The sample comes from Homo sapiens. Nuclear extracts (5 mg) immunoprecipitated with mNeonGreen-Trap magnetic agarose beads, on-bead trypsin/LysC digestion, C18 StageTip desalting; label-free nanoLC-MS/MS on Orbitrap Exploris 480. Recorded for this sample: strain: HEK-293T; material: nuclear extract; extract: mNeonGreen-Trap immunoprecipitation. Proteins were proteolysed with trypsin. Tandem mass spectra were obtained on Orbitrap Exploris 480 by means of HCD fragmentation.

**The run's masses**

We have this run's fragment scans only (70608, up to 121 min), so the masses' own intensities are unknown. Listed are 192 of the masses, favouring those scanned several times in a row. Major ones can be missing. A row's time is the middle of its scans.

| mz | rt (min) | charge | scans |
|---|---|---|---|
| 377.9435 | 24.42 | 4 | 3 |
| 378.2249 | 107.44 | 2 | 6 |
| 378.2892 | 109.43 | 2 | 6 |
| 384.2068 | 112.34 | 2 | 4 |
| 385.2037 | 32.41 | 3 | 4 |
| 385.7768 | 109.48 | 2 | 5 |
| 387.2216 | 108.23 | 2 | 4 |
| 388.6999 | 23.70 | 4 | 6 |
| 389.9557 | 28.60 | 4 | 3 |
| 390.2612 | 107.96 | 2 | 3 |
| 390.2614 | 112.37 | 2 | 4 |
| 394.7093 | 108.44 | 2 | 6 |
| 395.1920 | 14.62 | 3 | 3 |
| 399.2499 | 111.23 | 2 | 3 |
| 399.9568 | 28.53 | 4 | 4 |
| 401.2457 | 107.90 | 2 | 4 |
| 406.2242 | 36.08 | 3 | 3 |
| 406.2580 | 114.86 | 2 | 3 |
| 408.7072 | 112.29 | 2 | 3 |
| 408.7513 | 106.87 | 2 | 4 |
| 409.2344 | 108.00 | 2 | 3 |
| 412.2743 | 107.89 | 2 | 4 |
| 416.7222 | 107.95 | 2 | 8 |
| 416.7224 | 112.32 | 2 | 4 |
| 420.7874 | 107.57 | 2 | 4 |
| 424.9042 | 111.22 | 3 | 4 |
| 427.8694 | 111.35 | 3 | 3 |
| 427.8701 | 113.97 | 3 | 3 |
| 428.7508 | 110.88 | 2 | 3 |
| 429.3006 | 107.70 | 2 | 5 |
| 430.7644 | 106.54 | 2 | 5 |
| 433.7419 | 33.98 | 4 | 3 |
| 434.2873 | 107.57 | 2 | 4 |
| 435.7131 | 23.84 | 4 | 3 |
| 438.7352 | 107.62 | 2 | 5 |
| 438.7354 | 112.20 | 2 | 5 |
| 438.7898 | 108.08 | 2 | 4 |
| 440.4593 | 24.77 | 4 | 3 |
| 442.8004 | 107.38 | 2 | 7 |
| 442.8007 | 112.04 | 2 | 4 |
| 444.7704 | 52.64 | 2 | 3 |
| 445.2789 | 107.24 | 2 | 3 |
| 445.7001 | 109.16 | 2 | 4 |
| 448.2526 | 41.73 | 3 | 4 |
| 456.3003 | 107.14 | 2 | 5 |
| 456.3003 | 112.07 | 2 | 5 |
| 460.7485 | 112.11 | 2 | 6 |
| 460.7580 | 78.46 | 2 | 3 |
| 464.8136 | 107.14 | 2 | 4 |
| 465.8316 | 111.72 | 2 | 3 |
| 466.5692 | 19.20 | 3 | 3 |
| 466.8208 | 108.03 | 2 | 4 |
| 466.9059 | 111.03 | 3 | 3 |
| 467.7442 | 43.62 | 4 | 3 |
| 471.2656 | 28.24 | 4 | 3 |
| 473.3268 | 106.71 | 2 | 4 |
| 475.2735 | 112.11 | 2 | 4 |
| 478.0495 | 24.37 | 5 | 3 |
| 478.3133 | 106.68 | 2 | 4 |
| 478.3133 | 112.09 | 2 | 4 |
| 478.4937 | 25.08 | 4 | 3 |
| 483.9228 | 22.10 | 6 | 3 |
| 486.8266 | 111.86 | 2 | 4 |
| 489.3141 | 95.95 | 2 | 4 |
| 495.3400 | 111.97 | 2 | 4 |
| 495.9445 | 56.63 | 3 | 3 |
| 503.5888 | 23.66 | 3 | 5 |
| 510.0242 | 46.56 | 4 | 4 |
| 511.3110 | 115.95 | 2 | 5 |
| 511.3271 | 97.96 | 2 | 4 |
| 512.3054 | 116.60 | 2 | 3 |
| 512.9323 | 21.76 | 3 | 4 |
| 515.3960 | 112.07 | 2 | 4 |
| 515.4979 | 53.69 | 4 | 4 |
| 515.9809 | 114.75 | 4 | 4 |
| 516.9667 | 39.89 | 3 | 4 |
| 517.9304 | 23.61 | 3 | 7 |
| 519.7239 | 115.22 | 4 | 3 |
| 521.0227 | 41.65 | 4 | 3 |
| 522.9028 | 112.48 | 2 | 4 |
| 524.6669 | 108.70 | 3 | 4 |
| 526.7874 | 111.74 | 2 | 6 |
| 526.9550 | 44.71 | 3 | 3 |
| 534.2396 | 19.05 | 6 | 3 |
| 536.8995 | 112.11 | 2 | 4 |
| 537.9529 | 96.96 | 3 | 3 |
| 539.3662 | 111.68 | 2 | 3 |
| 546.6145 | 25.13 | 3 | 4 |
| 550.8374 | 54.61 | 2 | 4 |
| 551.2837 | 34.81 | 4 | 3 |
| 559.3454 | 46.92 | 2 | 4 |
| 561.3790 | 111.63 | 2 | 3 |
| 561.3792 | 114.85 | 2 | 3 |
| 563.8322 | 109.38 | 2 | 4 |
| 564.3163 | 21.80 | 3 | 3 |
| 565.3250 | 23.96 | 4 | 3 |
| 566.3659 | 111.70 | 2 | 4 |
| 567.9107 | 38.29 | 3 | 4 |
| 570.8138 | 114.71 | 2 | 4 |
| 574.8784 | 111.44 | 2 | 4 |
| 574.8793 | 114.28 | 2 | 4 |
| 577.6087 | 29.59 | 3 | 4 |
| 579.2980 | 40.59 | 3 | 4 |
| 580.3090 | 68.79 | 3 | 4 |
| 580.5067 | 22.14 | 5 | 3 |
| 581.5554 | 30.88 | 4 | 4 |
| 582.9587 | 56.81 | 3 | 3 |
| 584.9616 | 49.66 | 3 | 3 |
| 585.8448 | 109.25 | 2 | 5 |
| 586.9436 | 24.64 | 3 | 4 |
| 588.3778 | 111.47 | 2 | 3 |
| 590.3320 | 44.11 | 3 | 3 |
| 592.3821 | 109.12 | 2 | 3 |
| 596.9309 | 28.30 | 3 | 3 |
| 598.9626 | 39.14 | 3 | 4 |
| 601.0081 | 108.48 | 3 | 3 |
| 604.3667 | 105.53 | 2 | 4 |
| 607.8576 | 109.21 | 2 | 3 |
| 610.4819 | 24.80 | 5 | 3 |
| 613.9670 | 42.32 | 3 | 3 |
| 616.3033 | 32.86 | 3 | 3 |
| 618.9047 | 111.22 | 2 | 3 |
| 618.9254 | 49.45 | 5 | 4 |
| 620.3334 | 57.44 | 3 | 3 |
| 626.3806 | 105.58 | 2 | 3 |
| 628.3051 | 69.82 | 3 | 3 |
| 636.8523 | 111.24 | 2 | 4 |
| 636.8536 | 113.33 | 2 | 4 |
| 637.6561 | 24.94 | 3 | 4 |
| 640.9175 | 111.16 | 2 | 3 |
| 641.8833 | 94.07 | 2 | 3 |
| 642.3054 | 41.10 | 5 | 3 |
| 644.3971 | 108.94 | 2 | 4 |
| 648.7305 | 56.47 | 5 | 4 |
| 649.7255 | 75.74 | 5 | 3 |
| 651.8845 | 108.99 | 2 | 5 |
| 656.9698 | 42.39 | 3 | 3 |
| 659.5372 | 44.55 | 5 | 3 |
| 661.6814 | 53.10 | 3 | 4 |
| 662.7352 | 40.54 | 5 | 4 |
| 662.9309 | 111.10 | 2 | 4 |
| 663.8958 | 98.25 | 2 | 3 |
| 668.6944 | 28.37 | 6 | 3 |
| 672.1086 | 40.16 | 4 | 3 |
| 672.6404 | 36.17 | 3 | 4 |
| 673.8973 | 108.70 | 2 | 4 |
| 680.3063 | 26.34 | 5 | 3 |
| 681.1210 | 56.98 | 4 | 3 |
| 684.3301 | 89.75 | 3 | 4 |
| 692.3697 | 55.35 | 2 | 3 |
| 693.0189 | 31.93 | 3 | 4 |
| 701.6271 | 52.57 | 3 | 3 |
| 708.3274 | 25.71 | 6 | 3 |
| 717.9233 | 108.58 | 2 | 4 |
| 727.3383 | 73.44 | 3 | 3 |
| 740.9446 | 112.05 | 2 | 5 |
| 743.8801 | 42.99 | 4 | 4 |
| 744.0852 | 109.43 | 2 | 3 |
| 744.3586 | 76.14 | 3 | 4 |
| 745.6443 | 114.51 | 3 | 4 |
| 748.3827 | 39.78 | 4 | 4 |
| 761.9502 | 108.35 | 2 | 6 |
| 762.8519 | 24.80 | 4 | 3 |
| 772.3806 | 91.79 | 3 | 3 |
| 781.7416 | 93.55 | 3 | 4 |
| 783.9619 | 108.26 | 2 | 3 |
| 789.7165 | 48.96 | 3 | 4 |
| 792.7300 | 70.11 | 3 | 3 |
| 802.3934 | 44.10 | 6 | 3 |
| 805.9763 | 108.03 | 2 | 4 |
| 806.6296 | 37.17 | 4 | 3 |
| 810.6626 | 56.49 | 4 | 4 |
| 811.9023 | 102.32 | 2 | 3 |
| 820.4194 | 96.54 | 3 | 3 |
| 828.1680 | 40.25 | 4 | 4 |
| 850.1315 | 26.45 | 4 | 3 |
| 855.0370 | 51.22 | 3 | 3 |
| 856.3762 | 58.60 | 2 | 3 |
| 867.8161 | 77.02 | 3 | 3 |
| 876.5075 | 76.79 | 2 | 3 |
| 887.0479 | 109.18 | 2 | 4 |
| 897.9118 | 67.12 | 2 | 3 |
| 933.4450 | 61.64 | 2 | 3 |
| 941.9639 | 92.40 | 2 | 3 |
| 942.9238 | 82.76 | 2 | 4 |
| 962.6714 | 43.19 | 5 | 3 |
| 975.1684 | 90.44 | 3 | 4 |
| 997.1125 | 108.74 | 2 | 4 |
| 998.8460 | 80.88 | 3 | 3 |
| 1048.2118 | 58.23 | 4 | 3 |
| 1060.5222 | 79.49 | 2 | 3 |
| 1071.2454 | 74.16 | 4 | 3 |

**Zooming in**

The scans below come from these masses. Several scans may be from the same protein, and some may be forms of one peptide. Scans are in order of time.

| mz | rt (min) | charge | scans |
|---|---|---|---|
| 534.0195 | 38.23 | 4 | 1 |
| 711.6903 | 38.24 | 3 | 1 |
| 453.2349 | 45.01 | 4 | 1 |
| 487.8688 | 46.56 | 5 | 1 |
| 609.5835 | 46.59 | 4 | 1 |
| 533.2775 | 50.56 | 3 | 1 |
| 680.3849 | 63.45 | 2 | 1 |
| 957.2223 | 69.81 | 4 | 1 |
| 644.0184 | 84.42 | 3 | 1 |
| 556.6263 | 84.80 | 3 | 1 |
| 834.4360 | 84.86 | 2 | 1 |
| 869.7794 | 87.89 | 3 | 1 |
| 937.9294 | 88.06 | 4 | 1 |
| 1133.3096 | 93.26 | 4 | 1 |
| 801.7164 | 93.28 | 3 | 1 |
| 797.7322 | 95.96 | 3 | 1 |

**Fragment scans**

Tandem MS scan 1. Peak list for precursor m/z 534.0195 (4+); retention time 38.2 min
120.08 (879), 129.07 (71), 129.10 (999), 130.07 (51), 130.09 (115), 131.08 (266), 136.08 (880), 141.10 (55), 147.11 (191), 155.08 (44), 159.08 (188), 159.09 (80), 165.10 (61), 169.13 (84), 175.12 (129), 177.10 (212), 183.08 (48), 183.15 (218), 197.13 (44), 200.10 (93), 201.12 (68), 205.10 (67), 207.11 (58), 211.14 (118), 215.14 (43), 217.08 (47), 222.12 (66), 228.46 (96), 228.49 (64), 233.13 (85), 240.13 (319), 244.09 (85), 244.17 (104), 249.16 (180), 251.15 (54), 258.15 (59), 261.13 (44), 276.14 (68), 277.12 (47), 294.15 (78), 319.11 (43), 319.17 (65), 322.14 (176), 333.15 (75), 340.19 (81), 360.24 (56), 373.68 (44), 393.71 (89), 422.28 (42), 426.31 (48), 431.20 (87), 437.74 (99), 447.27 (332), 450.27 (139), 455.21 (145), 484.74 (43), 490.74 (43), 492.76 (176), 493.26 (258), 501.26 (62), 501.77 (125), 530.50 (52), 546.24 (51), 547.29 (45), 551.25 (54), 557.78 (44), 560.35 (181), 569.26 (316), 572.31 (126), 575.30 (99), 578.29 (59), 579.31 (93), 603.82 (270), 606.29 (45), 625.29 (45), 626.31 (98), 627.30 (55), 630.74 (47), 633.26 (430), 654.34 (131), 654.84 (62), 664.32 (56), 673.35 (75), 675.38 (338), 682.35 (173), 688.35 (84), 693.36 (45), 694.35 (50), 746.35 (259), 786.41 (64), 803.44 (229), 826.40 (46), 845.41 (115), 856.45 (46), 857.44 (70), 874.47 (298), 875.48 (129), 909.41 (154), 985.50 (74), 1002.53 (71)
Fragment assignments: y1 +K 147.11 | y3 +GR 360.24 | y4 +S 447.27 | y5 +I 560.35 | y6 +D 675.38 | y7 +Q 803.44 | y8 +A 874.47 | y8²⁺ 437.74 | y9 +Q 1002.53 | y9²⁺ 501.77 | y10²⁺ +F 575.30 | y11²⁺ +G 603.82 | y12²⁺ +T 654.34 | b2 +EK 258.15 | b7 826.40 | y1-H2O 129.10 | y1-NH3 130.09 | y7-NH3 786.41 | y7-NH3²⁺ 393.71 | y8-NH3 857.44 | y9-NH3 985.50 | y9-H2O²⁺ 492.76 | y9-NH3²⁺ 493.26 | b2-H2O 240.13 | b4-H2O 450.27 | b5-H2O 579.31 | b6-H2O 693.36 | b6-NH3 694.35 | internal GFQ 333.15 | internal PLE 340.19 | immonium F 120.08
Peptide matches:
- EKPLENDTGFQAQDISGRK (0.99)

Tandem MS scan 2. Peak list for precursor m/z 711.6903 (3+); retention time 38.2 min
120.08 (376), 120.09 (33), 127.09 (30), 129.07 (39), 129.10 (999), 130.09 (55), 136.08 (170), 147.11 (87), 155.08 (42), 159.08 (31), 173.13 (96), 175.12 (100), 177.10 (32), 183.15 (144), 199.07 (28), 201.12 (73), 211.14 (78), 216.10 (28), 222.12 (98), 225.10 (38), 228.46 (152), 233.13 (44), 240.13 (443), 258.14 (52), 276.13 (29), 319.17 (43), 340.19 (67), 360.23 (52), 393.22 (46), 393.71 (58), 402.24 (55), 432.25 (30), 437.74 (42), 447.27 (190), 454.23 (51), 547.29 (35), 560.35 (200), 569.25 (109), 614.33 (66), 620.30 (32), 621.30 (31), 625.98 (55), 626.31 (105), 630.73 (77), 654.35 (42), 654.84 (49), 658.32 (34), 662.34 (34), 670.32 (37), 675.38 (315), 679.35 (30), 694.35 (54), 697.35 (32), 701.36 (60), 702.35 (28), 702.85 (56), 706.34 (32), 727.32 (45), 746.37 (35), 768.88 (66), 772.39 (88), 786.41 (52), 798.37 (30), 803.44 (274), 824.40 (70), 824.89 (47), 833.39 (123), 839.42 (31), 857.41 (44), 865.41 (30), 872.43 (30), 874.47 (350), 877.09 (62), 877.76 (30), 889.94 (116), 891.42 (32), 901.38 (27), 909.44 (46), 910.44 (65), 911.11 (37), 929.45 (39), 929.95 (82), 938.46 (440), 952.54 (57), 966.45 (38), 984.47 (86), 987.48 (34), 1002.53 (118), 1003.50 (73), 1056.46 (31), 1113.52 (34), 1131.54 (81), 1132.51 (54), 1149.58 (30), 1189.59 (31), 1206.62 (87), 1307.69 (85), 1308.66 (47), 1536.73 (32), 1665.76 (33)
The same neutral mass as scan 1, at another charge and at about the same time. The peaks in common include scan 1's y4, y5, y6, y7, y8, y8²⁺, y9 and y12²⁺.
Fragment assignments: y1 +K 147.11 | y3 +GR 360.23 | y4 +S 447.27 | y5 +I 560.35 | y6 +D 675.38 | y7 +Q 803.44 | y8 +A 874.47 | y8²⁺ 437.74 | y9 +Q 1002.53 | y11 +GF 1206.62 | y12²⁺ +T 654.35 | y14 +ND 1536.73 | y14²⁺ 768.88 | y15 +E 1665.76 | y15²⁺ 833.39 | y16²⁺ +L 889.94 | y17²⁺ +P 938.46 | y17³⁺ 625.98 | b2 +EK 258.14 | b9 984.47 | b10 +F 1131.54 | y1-H2O 129.10 | y1-NH3 130.09 | y7-NH3 786.41 | y7-H2O²⁺ 393.22 | y7-NH3²⁺ 393.71 | y11-NH3 1189.59 | y13-H2O²⁺ 702.85 | y15-H2O²⁺ 824.40 | y15-NH3²⁺ 824.89 | y17-H2O²⁺ 929.45 | y17-NH3²⁺ 929.95 | b2-H2O 240.13 | b8-H2O 909.44 | b9-H2O 966.45 | b10-H2O 1113.52 | b11-H2O²⁺ 621.30 | internal TG 159.08 | internal IS-CO 173.13 | internal PL-CO 183.15 | internal IS 201.12 | internal PL 211.14 | internal FQ 276.13 | internal PLE 340.19 | internal PLEN 454.23 | internal PLEND 569.25 | immonium F 120.08 | y17³⁺ iso1 626.31
Peptide matches:
- EKPLENDTGFQAQDISGRK (0.99)

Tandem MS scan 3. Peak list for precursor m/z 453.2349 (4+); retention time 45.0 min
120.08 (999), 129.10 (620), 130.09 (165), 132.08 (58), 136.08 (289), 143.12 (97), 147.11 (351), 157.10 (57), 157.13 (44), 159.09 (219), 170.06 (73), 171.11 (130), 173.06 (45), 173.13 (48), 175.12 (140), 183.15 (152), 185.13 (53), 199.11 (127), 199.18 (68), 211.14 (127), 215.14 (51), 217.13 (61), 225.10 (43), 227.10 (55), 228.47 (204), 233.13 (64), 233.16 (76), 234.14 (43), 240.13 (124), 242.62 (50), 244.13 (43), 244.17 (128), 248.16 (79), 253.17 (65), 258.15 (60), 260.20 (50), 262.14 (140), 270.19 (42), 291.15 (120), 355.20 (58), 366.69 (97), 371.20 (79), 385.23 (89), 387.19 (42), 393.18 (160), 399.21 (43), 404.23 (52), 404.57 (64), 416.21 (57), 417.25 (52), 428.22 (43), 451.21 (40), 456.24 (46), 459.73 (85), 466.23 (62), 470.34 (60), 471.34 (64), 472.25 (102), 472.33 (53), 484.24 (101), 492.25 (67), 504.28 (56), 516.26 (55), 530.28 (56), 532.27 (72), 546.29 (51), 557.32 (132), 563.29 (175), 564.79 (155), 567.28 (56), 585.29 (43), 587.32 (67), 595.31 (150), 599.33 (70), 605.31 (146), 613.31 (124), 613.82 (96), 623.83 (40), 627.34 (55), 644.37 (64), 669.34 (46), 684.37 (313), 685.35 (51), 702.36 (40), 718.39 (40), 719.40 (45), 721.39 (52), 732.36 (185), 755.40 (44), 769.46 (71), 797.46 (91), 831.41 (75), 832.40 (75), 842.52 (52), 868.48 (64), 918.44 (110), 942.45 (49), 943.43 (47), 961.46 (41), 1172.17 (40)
Fragment assignments: y1 +K 147.11 | y2 +T 248.16 | y5 +AEF 595.31 | y6 +H 732.36 | y6²⁺ 366.69 | y7 +W 918.44 | y7²⁺ 459.73 | y8²⁺ +L 516.26 | y9²⁺ +P 564.79 | y10²⁺ +P 613.31 | b2 +TP 199.11 | b4 +EK 456.24 | b5 +E 585.29 | b14²⁺ 832.40 | y1-H2O 129.10 | y1-NH3 130.09 | y7-NH3²⁺ 451.21 | y11-NH3²⁺ 669.34 | b5-H2O 567.28 | a2 171.11 | internal PEK 355.20 | immonium F 120.08 | immonium W 159.09
Peptide matches:
- TPEKEPPLWHAEFTK (0.99)

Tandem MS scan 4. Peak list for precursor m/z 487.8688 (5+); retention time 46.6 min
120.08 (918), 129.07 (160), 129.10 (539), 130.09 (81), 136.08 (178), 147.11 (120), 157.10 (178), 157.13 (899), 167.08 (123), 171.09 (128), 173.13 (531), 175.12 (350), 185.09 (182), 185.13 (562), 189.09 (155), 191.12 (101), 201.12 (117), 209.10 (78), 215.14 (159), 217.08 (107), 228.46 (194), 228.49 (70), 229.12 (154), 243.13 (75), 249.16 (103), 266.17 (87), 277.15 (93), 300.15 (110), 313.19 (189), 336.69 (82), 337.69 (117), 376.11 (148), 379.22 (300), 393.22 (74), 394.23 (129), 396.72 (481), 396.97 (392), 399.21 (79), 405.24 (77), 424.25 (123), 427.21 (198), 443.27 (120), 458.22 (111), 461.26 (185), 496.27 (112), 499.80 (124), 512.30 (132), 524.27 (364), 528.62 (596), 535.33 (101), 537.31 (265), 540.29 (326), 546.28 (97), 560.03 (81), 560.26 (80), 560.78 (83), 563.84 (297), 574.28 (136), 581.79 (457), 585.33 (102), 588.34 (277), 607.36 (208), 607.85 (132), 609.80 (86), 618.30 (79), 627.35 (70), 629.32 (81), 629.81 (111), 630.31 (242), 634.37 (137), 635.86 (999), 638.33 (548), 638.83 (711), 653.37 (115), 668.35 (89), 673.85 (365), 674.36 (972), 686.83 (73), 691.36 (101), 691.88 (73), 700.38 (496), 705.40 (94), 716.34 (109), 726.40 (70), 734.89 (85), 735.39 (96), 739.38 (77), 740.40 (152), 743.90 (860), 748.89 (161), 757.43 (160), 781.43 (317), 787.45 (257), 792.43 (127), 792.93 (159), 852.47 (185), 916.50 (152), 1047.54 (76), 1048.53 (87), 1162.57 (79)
Fragment assignments: y1 +R 175.12 | y4²⁺ +LSR 266.17 | y6 +PE 757.43 | y6²⁺ 379.22 | y7²⁺ +K 443.27 | y8²⁺ +L 499.80 | y9²⁺ +A 535.33 | y10²⁺ +G 563.84 | y11²⁺ +S 607.36 | y11³⁺ 405.24 | y12²⁺ +G 635.86 | y12³⁺ 424.25 | y13²⁺ +E 700.38 | y14²⁺ +S 743.90 | y14³⁺ 496.27 | y15²⁺ +P 792.43 | y15³⁺ 528.62 | b4 427.21 | b5 +L 540.29 | b6 +I 653.37 | b8 +AG 781.43 | b9 +A 852.47 | y6-NH3 740.40 | y12-NH3²⁺ 627.35 | y13-NH3²⁺ 691.88 | y14-H2O²⁺ 734.89 | y14-NH3²⁺ 735.39 | a2 191.12 | a4 399.21 | a5 512.30 | internal AAHL 393.22 | immonium F 120.08 | y15²⁺ iso1 792.93
Peptide matches:
- FAAHLIAGAPSEGSGALKPELSRR (0.99)

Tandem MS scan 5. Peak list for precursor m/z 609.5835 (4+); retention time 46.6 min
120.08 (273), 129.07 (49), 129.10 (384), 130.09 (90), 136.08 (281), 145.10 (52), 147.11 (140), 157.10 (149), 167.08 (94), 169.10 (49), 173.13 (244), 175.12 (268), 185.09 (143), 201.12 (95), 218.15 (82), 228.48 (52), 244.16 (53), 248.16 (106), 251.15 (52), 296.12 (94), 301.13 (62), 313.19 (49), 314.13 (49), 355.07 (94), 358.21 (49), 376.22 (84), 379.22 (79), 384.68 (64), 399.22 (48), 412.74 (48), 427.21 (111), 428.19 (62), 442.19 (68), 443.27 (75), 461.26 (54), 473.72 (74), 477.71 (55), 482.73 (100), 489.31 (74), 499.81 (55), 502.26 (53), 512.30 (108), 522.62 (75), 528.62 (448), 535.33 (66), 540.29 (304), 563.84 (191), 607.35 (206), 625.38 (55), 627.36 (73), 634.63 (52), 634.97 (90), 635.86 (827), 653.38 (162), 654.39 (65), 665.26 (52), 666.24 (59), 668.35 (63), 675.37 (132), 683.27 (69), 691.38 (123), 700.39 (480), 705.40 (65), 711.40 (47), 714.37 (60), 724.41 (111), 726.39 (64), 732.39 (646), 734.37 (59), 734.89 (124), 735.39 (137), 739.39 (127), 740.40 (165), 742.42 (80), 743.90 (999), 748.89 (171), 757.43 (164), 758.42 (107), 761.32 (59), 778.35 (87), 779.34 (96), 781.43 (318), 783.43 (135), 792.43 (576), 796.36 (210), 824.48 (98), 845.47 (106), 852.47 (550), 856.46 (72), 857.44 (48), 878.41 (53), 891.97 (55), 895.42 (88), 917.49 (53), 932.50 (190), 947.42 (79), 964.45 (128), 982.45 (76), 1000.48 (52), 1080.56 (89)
The same neutral mass as scan 4, in a different charge state and at about the same time. The peaks in common include scan 4's y9²⁺, y10²⁺, y11²⁺, y12²⁺, y13²⁺, y14²⁺, y15²⁺ and y15³⁺.
Fragment assignments: y1 +R 175.12 | y6 757.43 | y6²⁺ 379.22 | y7²⁺ +K 443.27 | y8²⁺ +L 499.81 | y9²⁺ +A 535.33 | y10²⁺ +G 563.84 | y10³⁺ 376.22 | y11²⁺ +S 607.35 | y12²⁺ +G 635.86 | y13²⁺ +E 700.39 | y14²⁺ +S 743.90 | y15²⁺ +P 792.43 | y15³⁺ 528.62 | y17²⁺ +GA 856.46 | y18²⁺ +A 891.97 | b4 427.21 | b5 +L 540.29 | b6 +I 653.38 | b7 +A 724.41 | b8 +G 781.43 | b9 +A 852.47 | y6-NH3 740.40 | y13-H2O²⁺ 691.38 | y14-H2O²⁺ 734.89 | y14-NH3²⁺ 735.39 | y15-H2O²⁺ 783.43 | a5 512.30 | a6 625.38 | a9 824.48 | internal AG 129.07 | internal PS-CO 157.10 | internal PS-H2O 167.08 | internal AP 169.10 | internal LS-CO 173.13 | internal PS 185.09 | internal LS 201.12 | internal HL 251.15 | internal PSE-H2O 296.12 | internal PSE 314.13 | immonium F 120.08
Peptide matches:
- FAAHLIAGAPSEGSGALKPELSRR (0.99)
Likely interfering peptide: QENHSSLVSLGGEIQTK, 3+, precursor 609.65. Ions: y1 147.11 | y2 248.16 | y4 489.31 | y6 675.37 | b6 683.27 | y7 732.39 | b7 796.36 | y8 845.47 | b8 895.42 | y9 932.50

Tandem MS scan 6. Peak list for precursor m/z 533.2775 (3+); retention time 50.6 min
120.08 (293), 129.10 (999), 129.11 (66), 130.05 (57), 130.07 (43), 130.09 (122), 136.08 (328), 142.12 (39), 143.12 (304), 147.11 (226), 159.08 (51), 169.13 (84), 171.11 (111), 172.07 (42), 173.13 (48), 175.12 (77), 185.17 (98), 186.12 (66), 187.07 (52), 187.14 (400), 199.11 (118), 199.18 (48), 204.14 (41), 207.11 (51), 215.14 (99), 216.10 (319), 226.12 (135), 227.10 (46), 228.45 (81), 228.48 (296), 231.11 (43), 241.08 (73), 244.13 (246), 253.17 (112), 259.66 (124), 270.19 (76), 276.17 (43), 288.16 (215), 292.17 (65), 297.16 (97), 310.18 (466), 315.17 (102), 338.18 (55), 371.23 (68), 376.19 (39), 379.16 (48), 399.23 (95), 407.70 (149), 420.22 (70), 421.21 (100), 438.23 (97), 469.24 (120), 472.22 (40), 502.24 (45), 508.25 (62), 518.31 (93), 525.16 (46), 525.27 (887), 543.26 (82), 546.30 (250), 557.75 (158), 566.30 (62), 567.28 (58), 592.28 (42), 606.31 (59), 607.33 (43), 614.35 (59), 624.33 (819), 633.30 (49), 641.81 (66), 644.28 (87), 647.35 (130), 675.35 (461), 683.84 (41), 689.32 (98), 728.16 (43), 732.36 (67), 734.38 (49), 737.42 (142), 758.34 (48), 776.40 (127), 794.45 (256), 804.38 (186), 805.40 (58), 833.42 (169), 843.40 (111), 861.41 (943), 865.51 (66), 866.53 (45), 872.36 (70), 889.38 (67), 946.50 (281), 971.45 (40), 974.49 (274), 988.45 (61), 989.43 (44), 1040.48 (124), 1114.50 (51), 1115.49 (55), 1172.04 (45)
Fragment assignments: y1 +K 147.11 | y2 +Y 310.18 | y3 +Q 438.23 | y4 +S 525.27 | y5 +V 624.33 | y6 +L 737.42 | y7 +G 794.45 | b2 +LR 270.19 | b3 +E 399.23 | b4 +F 546.30 | b5 +E 675.35 | b5²⁺ 338.18 | b6 +E 804.38 | b7 +G 861.41 | b8 +L 974.49 | y1-H2O 129.10 | y1-NH3 130.09 | y2-H2O 292.17 | y3-H2O 420.22 | y3-NH3 421.21 | y4-NH3 508.25 | b2-NH3 253.17 | b7-H2O 843.40 | a4 518.31 | a5 647.35 | a6 776.40 | a7 833.42 | a8 946.50 | internal GL-CO 143.12 | internal EG-CO 159.08 | internal GL 171.11 | internal EG 187.07 | internal SQ 216.10 | internal VSQ-H2O 297.16 | internal VSQ 315.17 | internal SQY 379.16 | immonium F 120.08 | immonium R 129.11 | immonium Y 136.08
Peptide matches:
- LREFEEGLVSQYK (0.99)

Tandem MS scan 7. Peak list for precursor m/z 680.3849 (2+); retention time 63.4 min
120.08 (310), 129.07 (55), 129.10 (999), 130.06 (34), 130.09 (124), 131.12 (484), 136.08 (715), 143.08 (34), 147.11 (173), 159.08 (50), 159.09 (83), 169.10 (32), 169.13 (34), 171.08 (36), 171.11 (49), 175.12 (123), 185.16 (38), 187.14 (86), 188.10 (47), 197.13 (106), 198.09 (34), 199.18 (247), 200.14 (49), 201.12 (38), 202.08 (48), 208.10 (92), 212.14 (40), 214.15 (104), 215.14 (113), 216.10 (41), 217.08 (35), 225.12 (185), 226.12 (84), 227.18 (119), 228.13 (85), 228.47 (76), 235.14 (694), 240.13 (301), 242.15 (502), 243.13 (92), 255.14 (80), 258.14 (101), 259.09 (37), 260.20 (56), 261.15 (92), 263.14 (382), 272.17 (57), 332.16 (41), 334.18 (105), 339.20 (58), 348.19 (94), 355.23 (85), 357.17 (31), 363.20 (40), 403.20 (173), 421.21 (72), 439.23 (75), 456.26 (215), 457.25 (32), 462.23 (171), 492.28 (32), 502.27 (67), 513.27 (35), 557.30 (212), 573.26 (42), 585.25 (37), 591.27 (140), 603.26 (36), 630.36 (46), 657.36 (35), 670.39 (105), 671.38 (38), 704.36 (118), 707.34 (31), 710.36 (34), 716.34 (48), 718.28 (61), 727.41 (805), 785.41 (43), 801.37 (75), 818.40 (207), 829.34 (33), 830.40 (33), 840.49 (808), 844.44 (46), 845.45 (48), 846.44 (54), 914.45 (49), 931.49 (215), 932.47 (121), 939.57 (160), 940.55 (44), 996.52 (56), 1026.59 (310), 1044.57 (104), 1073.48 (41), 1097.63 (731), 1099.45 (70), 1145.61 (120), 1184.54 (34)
Fragment assignments: y1 +R 175.12 | y2 +P 272.17 | y4 +PS 456.26 | y5 +T 557.30 | y6 +L 670.39 | y7 +G 727.41 | y8 +L 840.49 | y9 +V 939.57 | y10 +S 1026.59 | y11 +A 1097.63 | b2 +YV 263.14 | b3 +A 334.18 | b4 +S 421.21 | y2-NH3 255.14 | y4-NH3 439.23 | b4-H2O 403.20 | b5-H2O 502.27 | a2 235.14 | parent-H2O²⁺ 671.38 | internal AS 159.08 | internal VA 171.11 | internal LT-CO 187.14 | internal LT-H2O 197.13 | internal LT 215.14 | internal VAS-H2O 240.13 | internal VAS 258.14 | immonium Y 136.08
Peptide matches:
- YVASVLGLTPSPR (0.99)

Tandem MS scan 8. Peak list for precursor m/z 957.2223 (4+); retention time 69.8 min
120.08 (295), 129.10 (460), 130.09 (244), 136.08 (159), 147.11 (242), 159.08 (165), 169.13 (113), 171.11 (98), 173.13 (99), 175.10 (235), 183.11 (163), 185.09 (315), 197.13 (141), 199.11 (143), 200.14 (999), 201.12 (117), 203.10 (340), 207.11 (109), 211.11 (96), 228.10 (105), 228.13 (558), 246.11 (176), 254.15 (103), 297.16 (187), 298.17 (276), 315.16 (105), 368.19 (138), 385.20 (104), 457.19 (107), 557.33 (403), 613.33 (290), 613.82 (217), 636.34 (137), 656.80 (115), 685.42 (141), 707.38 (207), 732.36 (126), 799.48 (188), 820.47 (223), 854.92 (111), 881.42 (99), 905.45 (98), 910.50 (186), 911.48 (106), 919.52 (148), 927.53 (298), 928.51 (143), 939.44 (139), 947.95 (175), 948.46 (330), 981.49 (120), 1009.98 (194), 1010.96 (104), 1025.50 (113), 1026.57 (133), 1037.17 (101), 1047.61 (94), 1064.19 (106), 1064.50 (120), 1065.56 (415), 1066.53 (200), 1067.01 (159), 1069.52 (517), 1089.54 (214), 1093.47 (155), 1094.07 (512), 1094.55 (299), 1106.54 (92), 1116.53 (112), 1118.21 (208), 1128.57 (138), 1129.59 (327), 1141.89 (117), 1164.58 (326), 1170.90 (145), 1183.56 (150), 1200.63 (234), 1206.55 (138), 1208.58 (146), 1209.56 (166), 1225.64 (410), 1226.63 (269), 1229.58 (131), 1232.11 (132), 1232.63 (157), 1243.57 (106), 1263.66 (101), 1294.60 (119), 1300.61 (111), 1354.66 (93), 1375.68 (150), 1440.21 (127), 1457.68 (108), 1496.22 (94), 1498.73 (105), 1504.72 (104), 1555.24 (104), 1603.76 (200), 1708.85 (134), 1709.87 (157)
Fragment assignments: y1 +K 147.11 | y6 732.36 | y9 +PLW 1128.57 | y10 +P 1225.64 | y10²⁺ 613.33 | y11 +E 1354.66 | y14 +PEK 1708.85 | y14²⁺ 854.92 | y15²⁺ +T 905.45 | y20²⁺ 1232.11 | y23²⁺ +SSI 1375.68 | y24²⁺ +E 1440.21 | y25²⁺ +E 1504.72 | y26²⁺ +T 1555.24 | y26³⁺ 1037.17 | y27²⁺ +P 1603.76 | y27³⁺ 1069.52 | b2 +NL 228.13 | b3 +S 315.16 | y1-H2O 129.10 | y1-NH3 130.09 | y10-NH3 1208.58 | y25-NH3²⁺ 1496.22 | b2-NH3 211.11 | b3-H2O 297.16 | b4-H2O 368.19 | a2 200.14 | internal SAS-H2O 228.10 | internal SAS 246.11 | internal PTEE 457.19 | immonium F 120.08 | immonium Y 136.08
Peptide matches:
- NLSASFPTEESSINYTFKTPEKEPPLWHAEFTK (0.90)

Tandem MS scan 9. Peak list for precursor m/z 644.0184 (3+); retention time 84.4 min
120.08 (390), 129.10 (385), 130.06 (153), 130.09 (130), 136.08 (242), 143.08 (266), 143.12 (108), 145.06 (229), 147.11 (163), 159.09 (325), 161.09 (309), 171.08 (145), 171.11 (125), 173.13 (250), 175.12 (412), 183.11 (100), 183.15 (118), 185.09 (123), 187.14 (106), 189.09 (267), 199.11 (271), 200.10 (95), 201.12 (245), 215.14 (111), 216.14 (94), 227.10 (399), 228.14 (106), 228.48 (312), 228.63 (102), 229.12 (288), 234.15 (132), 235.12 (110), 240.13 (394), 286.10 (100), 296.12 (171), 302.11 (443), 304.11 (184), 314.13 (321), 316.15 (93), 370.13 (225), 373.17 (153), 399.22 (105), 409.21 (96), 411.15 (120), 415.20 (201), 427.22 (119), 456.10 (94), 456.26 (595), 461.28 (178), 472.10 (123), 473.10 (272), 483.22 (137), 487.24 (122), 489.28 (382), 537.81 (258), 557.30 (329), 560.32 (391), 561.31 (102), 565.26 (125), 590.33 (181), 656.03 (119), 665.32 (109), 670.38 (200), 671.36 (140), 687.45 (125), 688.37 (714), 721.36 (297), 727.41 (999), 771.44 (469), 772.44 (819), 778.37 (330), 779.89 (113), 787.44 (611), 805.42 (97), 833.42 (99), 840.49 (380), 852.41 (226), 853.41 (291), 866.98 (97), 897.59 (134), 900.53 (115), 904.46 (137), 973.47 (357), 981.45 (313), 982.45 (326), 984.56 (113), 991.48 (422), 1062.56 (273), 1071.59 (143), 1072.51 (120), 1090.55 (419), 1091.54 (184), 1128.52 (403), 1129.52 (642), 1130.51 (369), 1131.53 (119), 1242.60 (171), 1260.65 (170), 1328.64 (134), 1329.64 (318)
Against scan 7, this peptide measures about 570.28 Da heavier. The peaks in common include scan 7's y1, y4, y5, y6, y7 and y8. Shifted by that mass: scan 7's b2 to 833.42 (b7 here), b3 to 904.46 (b8 here), b4 to 991.48 (b9 here).
Fragment assignments: y1 +R 175.12 | y4 +PSP 456.26 | y4²⁺ 228.63 | y5 +T 557.30 | y6 +L 670.38 | y7 +G 727.41 | y8 +L 840.49 | b7 833.42 | b8 +A 904.46 | b9 +S 991.48 | b10 +V 1090.55 | b12 +LG 1260.65 | y9-H2O²⁺ 461.28 | b9-H2O 973.47 | b9-H2O²⁺ 487.24 | a7 805.42 | a10 1062.56 | internal LTPS 399.22 | immonium Y 136.08
Peptide matches:
- ADVERYVASVLGLTPSPR (0.99)
Likely interfering peptide: GSLDPESIFEMMETGKR, 3+, precursor 642.97. Ions: b2 145.06 | b4 373.17 | y5 590.33 | y6 721.36 | y7 852.41 | y8 981.45 | y9 1128.52

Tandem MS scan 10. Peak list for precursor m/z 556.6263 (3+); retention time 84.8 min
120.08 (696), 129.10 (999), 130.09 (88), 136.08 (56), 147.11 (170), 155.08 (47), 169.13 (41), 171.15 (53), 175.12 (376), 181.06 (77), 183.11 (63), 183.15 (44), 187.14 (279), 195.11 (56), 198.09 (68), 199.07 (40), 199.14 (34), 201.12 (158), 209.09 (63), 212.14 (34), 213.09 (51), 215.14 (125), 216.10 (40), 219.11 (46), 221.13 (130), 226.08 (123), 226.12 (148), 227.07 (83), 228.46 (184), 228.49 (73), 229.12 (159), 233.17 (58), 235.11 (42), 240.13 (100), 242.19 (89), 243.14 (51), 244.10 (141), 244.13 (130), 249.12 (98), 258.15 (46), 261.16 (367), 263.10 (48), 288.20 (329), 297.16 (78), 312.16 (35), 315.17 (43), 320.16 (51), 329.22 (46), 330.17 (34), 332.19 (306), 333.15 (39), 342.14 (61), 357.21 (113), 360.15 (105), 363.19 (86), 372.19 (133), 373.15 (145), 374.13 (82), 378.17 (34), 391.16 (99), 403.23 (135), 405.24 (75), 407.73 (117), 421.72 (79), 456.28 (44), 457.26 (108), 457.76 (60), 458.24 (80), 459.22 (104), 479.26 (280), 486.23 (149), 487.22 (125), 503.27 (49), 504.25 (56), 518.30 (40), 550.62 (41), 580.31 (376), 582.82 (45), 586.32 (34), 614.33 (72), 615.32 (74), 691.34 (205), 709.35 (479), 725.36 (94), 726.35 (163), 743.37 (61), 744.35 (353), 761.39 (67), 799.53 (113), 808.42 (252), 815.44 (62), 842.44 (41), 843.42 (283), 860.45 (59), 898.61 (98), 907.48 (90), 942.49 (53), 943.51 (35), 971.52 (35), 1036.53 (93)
Fragment assignments: y1 +K 147.11 | y2 +N 261.16 | y3 +A 332.19 | y4 +F 479.26 | y4²⁺ 240.13 | y5 +T 580.31 | y6 +E 709.35 | y7 +V 808.42 | y8 +V 907.48 | y9 +E 1036.53 | y10²⁺ +K 582.82 | b2 +QD 244.10 | b3 +F 391.16 | b4 +L 504.25 | b6 +KE 761.39 | b7 +V 860.45 | y1-H2O 129.10 | y1-NH3 130.09 | y2-H2O 243.14 | y2-NH3 244.13 | y3-NH3 315.17 | y6-H2O 691.34 | b2-H2O 226.08 | b2-NH3 227.07 | b3-H2O 373.15 | b3-NH3 374.13 | b4-H2O 486.23 | b4-NH3 487.22 | b5-H2O 614.33 | b5-NH3 615.32 | b6-H2O 743.37 | b6-NH3 744.35 | b6-H2O²⁺ 372.19 | b7-H2O 842.44 | b7-NH3 843.42 | b7-H2O²⁺ 421.72 | b8-NH3 942.49 | a2 216.10 | parent-H2O³⁺ 550.62 | internal VV-CO 171.15 | internal VV 199.14 | internal EV-CO 201.12 | internal FA 219.11 | internal TF-CO 221.13 | internal EV 229.12 | internal DF-CO 235.11 | internal LK 242.19 | internal TF 249.12 | internal KE 258.15 | internal DF 263.10 | internal VET-H2O 312.16 | internal TFA 320.16 | internal VET 330.17 | internal FAN 333.15 | internal KEV 357.21 | internal ETF-H2O 360.15 | internal ETF 378.17 | internal KEVV 456.28 | internal FLKE 518.30 | immonium F 120.08
Peptide matches:
- QDFLKEVVETFANK (0.99)

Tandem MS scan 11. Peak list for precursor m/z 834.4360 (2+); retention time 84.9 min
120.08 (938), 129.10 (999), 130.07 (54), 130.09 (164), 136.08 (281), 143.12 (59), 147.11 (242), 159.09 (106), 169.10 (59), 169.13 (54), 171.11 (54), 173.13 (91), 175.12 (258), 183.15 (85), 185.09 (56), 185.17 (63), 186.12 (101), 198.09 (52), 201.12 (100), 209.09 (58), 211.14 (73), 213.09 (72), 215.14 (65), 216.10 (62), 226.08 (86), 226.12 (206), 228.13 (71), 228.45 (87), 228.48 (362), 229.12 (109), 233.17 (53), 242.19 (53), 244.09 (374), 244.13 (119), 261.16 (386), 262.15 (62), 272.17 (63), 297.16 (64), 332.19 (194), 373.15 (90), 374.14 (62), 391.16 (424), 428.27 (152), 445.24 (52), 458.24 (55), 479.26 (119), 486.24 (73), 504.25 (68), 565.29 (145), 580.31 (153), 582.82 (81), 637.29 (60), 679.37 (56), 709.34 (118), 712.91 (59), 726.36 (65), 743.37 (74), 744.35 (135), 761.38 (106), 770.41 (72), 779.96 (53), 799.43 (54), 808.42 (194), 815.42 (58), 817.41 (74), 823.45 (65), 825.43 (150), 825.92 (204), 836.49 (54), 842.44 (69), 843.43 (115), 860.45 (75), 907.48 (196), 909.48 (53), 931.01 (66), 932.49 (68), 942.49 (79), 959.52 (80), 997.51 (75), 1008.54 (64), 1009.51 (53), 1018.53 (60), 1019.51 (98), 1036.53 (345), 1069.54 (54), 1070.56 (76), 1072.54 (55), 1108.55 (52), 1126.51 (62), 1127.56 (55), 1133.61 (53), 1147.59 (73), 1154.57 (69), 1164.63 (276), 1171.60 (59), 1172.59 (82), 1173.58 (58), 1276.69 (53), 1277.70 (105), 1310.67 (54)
The same neutral mass as scan 10, at another charge and at about the same time. Recurring here: that scan's y3, y4, y5, y6, y7, y8, y9 and y10²⁺.
Fragment assignments: y1 +K 147.11 | y2 +N 261.16 | y3 +A 332.19 | y4 +F 479.26 | y5 +T 580.31 | y6 +E 709.34 | y7 +V 808.42 | y8 +V 907.48 | y9 +E 1036.53 | y10 +K 1164.63 | y10²⁺ 582.82 | y11 +L 1277.70 | y13²⁺ +DF 770.41 | b2 +QD 244.09 | b3 +F 391.16 | b4 +L 504.25 | b6 +KE 761.38 | b7 +V 860.45 | b8 +V 959.52 | y1-H2O 129.10 | y1-NH3 130.09 | y2-NH3 244.13 | y8-H2O²⁺ 445.24 | y9-H2O 1018.53 | y9-NH3 1019.51 | y10-NH3 1147.59 | b2-H2O 226.08 | b3-H2O 373.15 | b3-NH3 374.14 | b4-H2O 486.24 | b6-H2O 743.37 | b6-NH3 744.35 | b7-H2O 842.44 | b7-NH3 843.43 | b8-NH3 942.49 | b9-H2O 1070.56 | b10-H2O 1171.60 | b10-NH3 1172.59 | a2 216.10 | parent-H2O²⁺ 825.43 | parent-NH3²⁺ 825.92 | internal EV-CO 201.12 | internal EV 229.12 | internal LK 242.19 | immonium F 120.08
Peptide matches:
- QDFLKEVVETFANK (0.99)

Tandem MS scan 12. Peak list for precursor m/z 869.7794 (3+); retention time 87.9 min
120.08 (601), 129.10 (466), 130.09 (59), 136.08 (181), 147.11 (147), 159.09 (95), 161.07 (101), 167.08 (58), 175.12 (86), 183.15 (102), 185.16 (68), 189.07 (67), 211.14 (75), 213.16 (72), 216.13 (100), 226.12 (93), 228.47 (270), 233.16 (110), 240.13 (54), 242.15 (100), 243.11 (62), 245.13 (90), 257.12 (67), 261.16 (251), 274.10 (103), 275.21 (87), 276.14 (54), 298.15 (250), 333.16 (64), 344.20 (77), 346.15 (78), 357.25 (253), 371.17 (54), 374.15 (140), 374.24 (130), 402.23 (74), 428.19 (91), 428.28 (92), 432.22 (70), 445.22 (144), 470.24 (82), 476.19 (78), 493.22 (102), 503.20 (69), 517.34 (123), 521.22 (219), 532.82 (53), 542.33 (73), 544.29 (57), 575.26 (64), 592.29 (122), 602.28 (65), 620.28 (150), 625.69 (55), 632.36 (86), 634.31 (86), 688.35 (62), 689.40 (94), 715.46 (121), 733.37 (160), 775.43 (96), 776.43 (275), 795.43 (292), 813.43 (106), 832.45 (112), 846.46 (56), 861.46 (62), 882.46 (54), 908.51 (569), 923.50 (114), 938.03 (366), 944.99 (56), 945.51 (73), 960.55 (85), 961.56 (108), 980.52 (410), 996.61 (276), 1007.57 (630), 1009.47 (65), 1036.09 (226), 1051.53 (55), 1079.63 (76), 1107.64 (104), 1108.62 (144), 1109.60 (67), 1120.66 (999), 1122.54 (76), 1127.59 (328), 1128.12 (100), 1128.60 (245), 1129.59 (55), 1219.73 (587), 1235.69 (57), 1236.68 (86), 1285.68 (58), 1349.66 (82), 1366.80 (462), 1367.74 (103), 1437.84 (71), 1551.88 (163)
Fragment assignments: y1 +K 147.11 | y3 +PL 357.25 | y4 +A 428.28 | y5 +N 542.33 | y6 +F 689.40 | y7 +S 776.43 | y8 +F 923.50 | y9 +G 980.52 | y10 +F 1127.59 | b2 +SK 216.13 | y1-H2O 129.10 | y1-NH3 130.09 | b14-H2O 1349.66 | immonium F 120.08
Peptide matches:
- SKPFVFGNSSATGSLFGFSFNAPLK (0.99)
Likely interfering peptide: GMGGAFVLVLYDEIKK, 2+, precursor 870.48. Ions: b2 189.07 | y2 275.21 | b5 374.15 | y4 517.34 | b6 521.22 | y5 632.36 | b8 733.37 | y6 795.43 | y7 908.51 | b10 945.51 | y8 1007.57 | y9 1120.66 | y10 1219.73 | y11 1366.80 | y12 1437.84 | y14 1551.88

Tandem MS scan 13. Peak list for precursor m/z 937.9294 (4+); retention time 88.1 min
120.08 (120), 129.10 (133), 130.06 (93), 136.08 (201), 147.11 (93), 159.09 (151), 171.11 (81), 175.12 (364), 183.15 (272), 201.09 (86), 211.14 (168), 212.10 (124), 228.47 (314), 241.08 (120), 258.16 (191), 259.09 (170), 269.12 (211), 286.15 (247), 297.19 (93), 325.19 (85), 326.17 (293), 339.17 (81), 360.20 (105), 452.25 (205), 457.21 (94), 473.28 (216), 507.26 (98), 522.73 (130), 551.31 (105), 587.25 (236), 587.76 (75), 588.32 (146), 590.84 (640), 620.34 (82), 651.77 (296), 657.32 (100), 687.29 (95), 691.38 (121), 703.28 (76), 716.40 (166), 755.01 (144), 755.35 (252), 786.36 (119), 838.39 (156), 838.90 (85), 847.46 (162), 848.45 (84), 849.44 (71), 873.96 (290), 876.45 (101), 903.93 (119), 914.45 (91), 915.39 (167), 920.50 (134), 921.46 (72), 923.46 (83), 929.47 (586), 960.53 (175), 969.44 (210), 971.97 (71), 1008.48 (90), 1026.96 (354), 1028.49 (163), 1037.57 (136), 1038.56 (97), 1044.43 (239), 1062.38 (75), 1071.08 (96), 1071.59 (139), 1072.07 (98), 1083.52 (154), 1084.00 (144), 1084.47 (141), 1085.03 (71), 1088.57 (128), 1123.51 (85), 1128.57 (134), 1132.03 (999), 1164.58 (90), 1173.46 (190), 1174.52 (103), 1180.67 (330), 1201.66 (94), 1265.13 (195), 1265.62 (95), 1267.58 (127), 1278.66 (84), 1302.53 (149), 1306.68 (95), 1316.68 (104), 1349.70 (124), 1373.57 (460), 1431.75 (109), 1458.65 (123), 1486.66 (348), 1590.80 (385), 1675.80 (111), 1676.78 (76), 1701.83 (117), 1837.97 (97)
Fragment assignments: y1 +R 175.12 | y3 +GQ 360.20 | y4 +L 473.28 | y6 +KD 716.40 | y7 +M 847.46 | y8 +L 960.53 | y9 +Q 1088.57 | y10 +L 1201.66 | y11 +D 1316.68 | y12 +D 1431.75 | y14 +DE 1675.80 | y14²⁺ 838.39 | y15²⁺ +M 903.93 | y16²⁺ +M 969.44 | y17²⁺ +D 1026.96 | y18²⁺ +L 1083.52 | y19²⁺ +P 1132.03 | y19³⁺ 755.01 | b5 657.32 | b6 +E 786.36 | b8 +EE 1044.43 | b8²⁺ 522.73 | b9²⁺ +E 587.25 | b10 +E 1302.53 | b10²⁺ 651.77 | b11 +A 1373.57 | b11²⁺ 687.29 | b12 +L 1486.66 | y2-NH3 286.15 | y19-NH3²⁺ 1123.51 | a12 1458.65 | internal PLD 326.17 | internal PLDM 457.21 | internal PLDMMD 703.28 | y19³⁺ iso1 755.35
Peptide matches:
- IEREEEEEEEALPLDMMDEDDLQLMKDLGQR (0.99)

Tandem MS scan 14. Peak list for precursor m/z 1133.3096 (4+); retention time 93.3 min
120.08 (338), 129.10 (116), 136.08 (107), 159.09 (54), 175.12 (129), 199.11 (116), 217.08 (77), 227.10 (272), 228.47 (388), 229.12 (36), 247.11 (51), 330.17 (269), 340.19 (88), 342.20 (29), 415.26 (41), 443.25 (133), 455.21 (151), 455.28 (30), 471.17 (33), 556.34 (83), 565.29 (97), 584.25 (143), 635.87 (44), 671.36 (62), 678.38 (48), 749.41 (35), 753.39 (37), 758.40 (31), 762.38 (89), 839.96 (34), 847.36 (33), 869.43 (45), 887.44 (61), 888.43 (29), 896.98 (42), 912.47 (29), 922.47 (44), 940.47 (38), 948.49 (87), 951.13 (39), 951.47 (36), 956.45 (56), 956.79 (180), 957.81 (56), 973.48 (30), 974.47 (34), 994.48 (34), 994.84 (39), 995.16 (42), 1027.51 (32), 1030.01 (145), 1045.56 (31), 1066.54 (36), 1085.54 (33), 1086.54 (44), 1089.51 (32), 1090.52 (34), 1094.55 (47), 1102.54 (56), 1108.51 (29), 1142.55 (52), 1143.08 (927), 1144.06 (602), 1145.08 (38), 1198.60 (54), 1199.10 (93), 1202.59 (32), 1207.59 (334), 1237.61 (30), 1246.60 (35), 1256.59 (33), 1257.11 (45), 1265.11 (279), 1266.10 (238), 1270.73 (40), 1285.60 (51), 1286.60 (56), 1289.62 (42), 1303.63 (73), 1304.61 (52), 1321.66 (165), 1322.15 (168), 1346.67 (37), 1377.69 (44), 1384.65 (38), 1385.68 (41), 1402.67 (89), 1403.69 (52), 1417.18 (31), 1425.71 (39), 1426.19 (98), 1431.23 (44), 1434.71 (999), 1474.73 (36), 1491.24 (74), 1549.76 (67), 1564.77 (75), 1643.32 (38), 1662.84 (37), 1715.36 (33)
Fragment assignments: y1 +R 175.12 | y14²⁺ 839.96 | y15²⁺ +N 896.98 | y16²⁺ +C 948.49 | y17²⁺ +Y 1030.01 | y18²⁺ +E 1094.55 | y19²⁺ +P 1143.08 | y19³⁺ 762.38 | y20²⁺ +E 1207.59 | y21²⁺ +D 1265.11 | y22²⁺ +L 1321.66 | y24²⁺ +PE 1434.71 | y24³⁺ 956.79 | y25²⁺ +L 1491.24 | y25³⁺ 994.48 | y26²⁺ +F 1564.77 | b2 +TD 217.08 | b3 +L 330.17 | b4 +L 443.25 | b5 +L 556.34 | b6 +D 671.36 | b7 +S 758.40 | b8 +E 887.44 | b9 +S 974.47 | b10 +Q 1102.54 | b12 +GS 1246.60 | b13 +G 1303.63 | b14 +V 1402.67 | b15 +F 1549.76 | b16 +L 1662.84 | y18-H2O²⁺ 1085.54 | y20-H2O²⁺ 1198.60 | y20-NH3²⁺ 1199.10 | y21-NH3²⁺ 1256.59 | y24-H2O²⁺ 1425.71 | y24-NH3²⁺ 1426.19 | b8-H2O 869.43 | b9-H2O 956.45 | b13-H2O 1285.60 | b13-NH3 1286.60 | b14-H2O 1384.65 | a4 415.26 | internal PE-CO 199.11 | internal PE 227.10 | internal DL 229.12 | internal LPE 340.19 | internal DLL 342.20 | internal PELD 455.21 | internal DEPE 471.17 | internal PELDE 584.25 | immonium F 120.08 | immonium Y 136.08 | immonium W 159.09
Peptide matches:
- TDLLLDSESQGSGVFLPELDEPEYCNAQNTALWELHALRR (0.90)

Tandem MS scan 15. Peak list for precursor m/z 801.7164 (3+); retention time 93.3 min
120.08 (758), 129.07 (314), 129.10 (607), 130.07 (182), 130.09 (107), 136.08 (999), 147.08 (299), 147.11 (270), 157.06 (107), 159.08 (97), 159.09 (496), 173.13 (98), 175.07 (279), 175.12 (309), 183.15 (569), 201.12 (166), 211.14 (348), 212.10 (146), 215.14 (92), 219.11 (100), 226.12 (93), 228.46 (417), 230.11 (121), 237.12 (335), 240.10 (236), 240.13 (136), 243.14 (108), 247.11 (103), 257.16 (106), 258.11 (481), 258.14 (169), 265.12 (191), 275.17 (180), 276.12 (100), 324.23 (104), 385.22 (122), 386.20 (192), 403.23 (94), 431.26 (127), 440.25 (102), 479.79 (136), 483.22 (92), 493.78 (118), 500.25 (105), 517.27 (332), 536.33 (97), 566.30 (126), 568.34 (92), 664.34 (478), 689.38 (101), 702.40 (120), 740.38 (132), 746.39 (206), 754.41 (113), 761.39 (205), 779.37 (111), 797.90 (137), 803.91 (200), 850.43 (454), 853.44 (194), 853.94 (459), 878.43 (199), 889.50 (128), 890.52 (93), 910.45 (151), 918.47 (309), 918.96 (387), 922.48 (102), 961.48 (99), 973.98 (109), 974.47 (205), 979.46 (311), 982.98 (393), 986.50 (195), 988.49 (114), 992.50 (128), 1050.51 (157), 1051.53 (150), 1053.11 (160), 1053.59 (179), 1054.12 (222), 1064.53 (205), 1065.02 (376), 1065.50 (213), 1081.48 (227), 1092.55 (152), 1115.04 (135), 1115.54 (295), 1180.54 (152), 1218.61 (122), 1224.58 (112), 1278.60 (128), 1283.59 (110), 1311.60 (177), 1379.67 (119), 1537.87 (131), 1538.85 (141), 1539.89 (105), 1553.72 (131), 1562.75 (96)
Fragment assignments: y1 +K 147.11 | y2 +Q 275.17 | y3 +Q 403.23 | y4 +N 517.27 | y5 +F 664.34 | y6 +W 850.43 | y7 +E 979.46 | y8 +I 1092.55 | y13²⁺ 853.94 | y14²⁺ +E 918.47 | y15²⁺ +E 982.98 | y17²⁺ +TY 1115.04 | b2 +SS 175.07 | b3 +T 276.12 | b9 1081.48 | b10 +V 1180.54 | b11 +M 1311.60 | b13 +IE 1553.72 | y1-H2O 129.10 | y1-NH3 130.09 | y2-H2O 257.16 | y2-NH3 258.14 | y3-H2O 385.22 | y3-NH3 386.20 | y4-NH3 500.25 | y15-H2O²⁺ 973.98 | y15-NH3²⁺ 974.47 | b2-H2O 157.06 | b3-H2O 258.11 | a2 147.08 | a11 1283.59 | internal EL-CO 215.14 | internal TY-CO 237.12 | internal EL 243.14 | internal TY-H2O 247.11 | internal TY 265.12 | immonium F 120.08 | immonium Y 136.08 | immonium W 159.09 | y17²⁺ iso1 1115.54
Peptide matches:
- SSTYEELDRVMIEWFNQQK (0.99)

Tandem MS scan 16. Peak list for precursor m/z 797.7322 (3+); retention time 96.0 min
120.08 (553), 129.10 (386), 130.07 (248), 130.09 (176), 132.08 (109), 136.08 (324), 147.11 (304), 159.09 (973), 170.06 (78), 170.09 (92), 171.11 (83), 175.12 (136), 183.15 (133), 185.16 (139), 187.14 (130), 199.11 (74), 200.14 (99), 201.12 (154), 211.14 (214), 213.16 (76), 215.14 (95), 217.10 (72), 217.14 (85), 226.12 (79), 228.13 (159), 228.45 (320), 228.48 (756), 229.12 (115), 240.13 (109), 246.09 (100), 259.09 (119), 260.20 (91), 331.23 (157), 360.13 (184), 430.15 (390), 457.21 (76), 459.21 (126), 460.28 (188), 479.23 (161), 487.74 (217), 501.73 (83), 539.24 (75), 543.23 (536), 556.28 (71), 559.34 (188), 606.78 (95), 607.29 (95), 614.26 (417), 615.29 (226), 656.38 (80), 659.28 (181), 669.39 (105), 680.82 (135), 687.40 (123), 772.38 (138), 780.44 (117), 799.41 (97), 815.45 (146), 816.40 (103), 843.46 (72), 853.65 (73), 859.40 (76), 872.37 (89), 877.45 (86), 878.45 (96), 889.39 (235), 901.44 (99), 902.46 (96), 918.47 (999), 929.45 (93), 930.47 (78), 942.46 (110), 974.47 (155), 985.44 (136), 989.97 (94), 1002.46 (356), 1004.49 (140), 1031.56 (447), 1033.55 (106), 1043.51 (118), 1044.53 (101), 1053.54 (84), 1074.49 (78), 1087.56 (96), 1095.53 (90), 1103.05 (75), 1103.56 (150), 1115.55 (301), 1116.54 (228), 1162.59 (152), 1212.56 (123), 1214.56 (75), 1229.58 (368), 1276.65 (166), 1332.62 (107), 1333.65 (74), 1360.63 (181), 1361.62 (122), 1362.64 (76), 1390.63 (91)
Fragment assignments: y1 +K 147.11 | y2 +I 260.20 | y3 +A 331.23 | y4 +E 460.28 | y5 +V 559.34 | y6 +Q 687.40 | y7 +Q 815.45 | y8 +C 918.47 | y9 +I 1031.56 | y10 +M 1162.59 | y11 +N 1276.65 | y19²⁺ 1103.05 | b7 889.39 | b8 +L 1002.46 | b8²⁺ 501.73 | b9 +L 1115.55 | b10 +N 1229.58 | b10²⁺ 615.29 | b11 +M 1360.63 | b11²⁺ 680.82 | y1-H2O 129.10 | y1-NH3 130.09 | y6-H2O 669.39 | y8-NH3 901.44 | y18-H2O²⁺ 1043.51 | b7-NH3 872.37 | b8-NH3 985.44 | b10-NH3 1212.56 | b10-NH3²⁺ 606.78 | a8 974.47 | a9 1087.56 | internal CQQ 360.13 | internal CQQV 459.21 | immonium W 159.09 | b10-NH3²⁺ iso1 607.29 | y19²⁺ iso1 1103.56
Peptide matches:
- WTEDRNSLLNMICQQVEAIK (0.99)

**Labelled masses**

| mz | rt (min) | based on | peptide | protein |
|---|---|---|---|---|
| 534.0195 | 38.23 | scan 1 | EKPLENDTGFQAQDISGRK | RGPD5 |
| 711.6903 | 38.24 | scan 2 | EKPLENDTGFQAQDISGRK | RGPD5 |
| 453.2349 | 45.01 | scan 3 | TPEKEPPLWHAEFTK | RGPD5 (or a close relative) |
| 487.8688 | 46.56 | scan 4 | FAAHLIAGAPSEGSGALKPELSRR | NOC3L |
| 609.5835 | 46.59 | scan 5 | FAAHLIAGAPSEGSGALKPELSRR | NOC3L |
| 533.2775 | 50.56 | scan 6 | LREFEEGLVSQYK | NOC3L |
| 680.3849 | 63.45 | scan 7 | YVASVLGLTPSPR | RGPD5 (or a close relative) |
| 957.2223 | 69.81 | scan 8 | NLSASFPTEESSINYTFKTPEKEPPLWHAEFTK | RGPD5 (or a close relative) |
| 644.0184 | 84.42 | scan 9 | ADVERYVASVLGLTPSPR | RGPD5 (or a close relative) |
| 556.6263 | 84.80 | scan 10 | QDFLKEVVETFANK | RGPD5 (or a close relative) |
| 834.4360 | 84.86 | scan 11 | QDFLKEVVETFANK | RGPD5 (or a close relative) |
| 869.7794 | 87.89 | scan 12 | SKPFVFGNSSATGSLFGFSFNAPLK | RGPD5 |
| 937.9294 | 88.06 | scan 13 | IEREEEEEEEALPLDMMDEDDLQLMKDLGQR | NOC3L |
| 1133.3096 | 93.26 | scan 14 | TDLLLDSESQGSGVFLPELDEPEYCNAQNTALWELHALRR | NOC3L |
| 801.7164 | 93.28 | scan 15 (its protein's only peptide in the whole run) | SSTYEELDRVMIEWFNQQK | TIGD2 (rests on one peptide) |
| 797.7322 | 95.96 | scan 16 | WTEDRNSLLNMICQQVEAIK | RGPD5 (or a close relative) |

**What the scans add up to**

- Scans 1, 2, 3, 7, 8, 9, 10, 11, 12 and 16: 8 peptides of RANBP2-like and GRIP domain-containing protein 5/6 (RGPD5, Q99666). These scans cover residues 6-23, 367-380, 803-822, 937-955, 1554-1578 and 1619-1651 of its 1765 residues. 6 of the peptides could also come from a close relative.
- Scans 4, 5, 6, 13 and 14: 4 peptides of Nucleolar complex protein 3 homolog (NOC3L, Q8WTT2). These scans cover residues 76-106, 294-306, 659-698 and 707-730 of its 800 residues.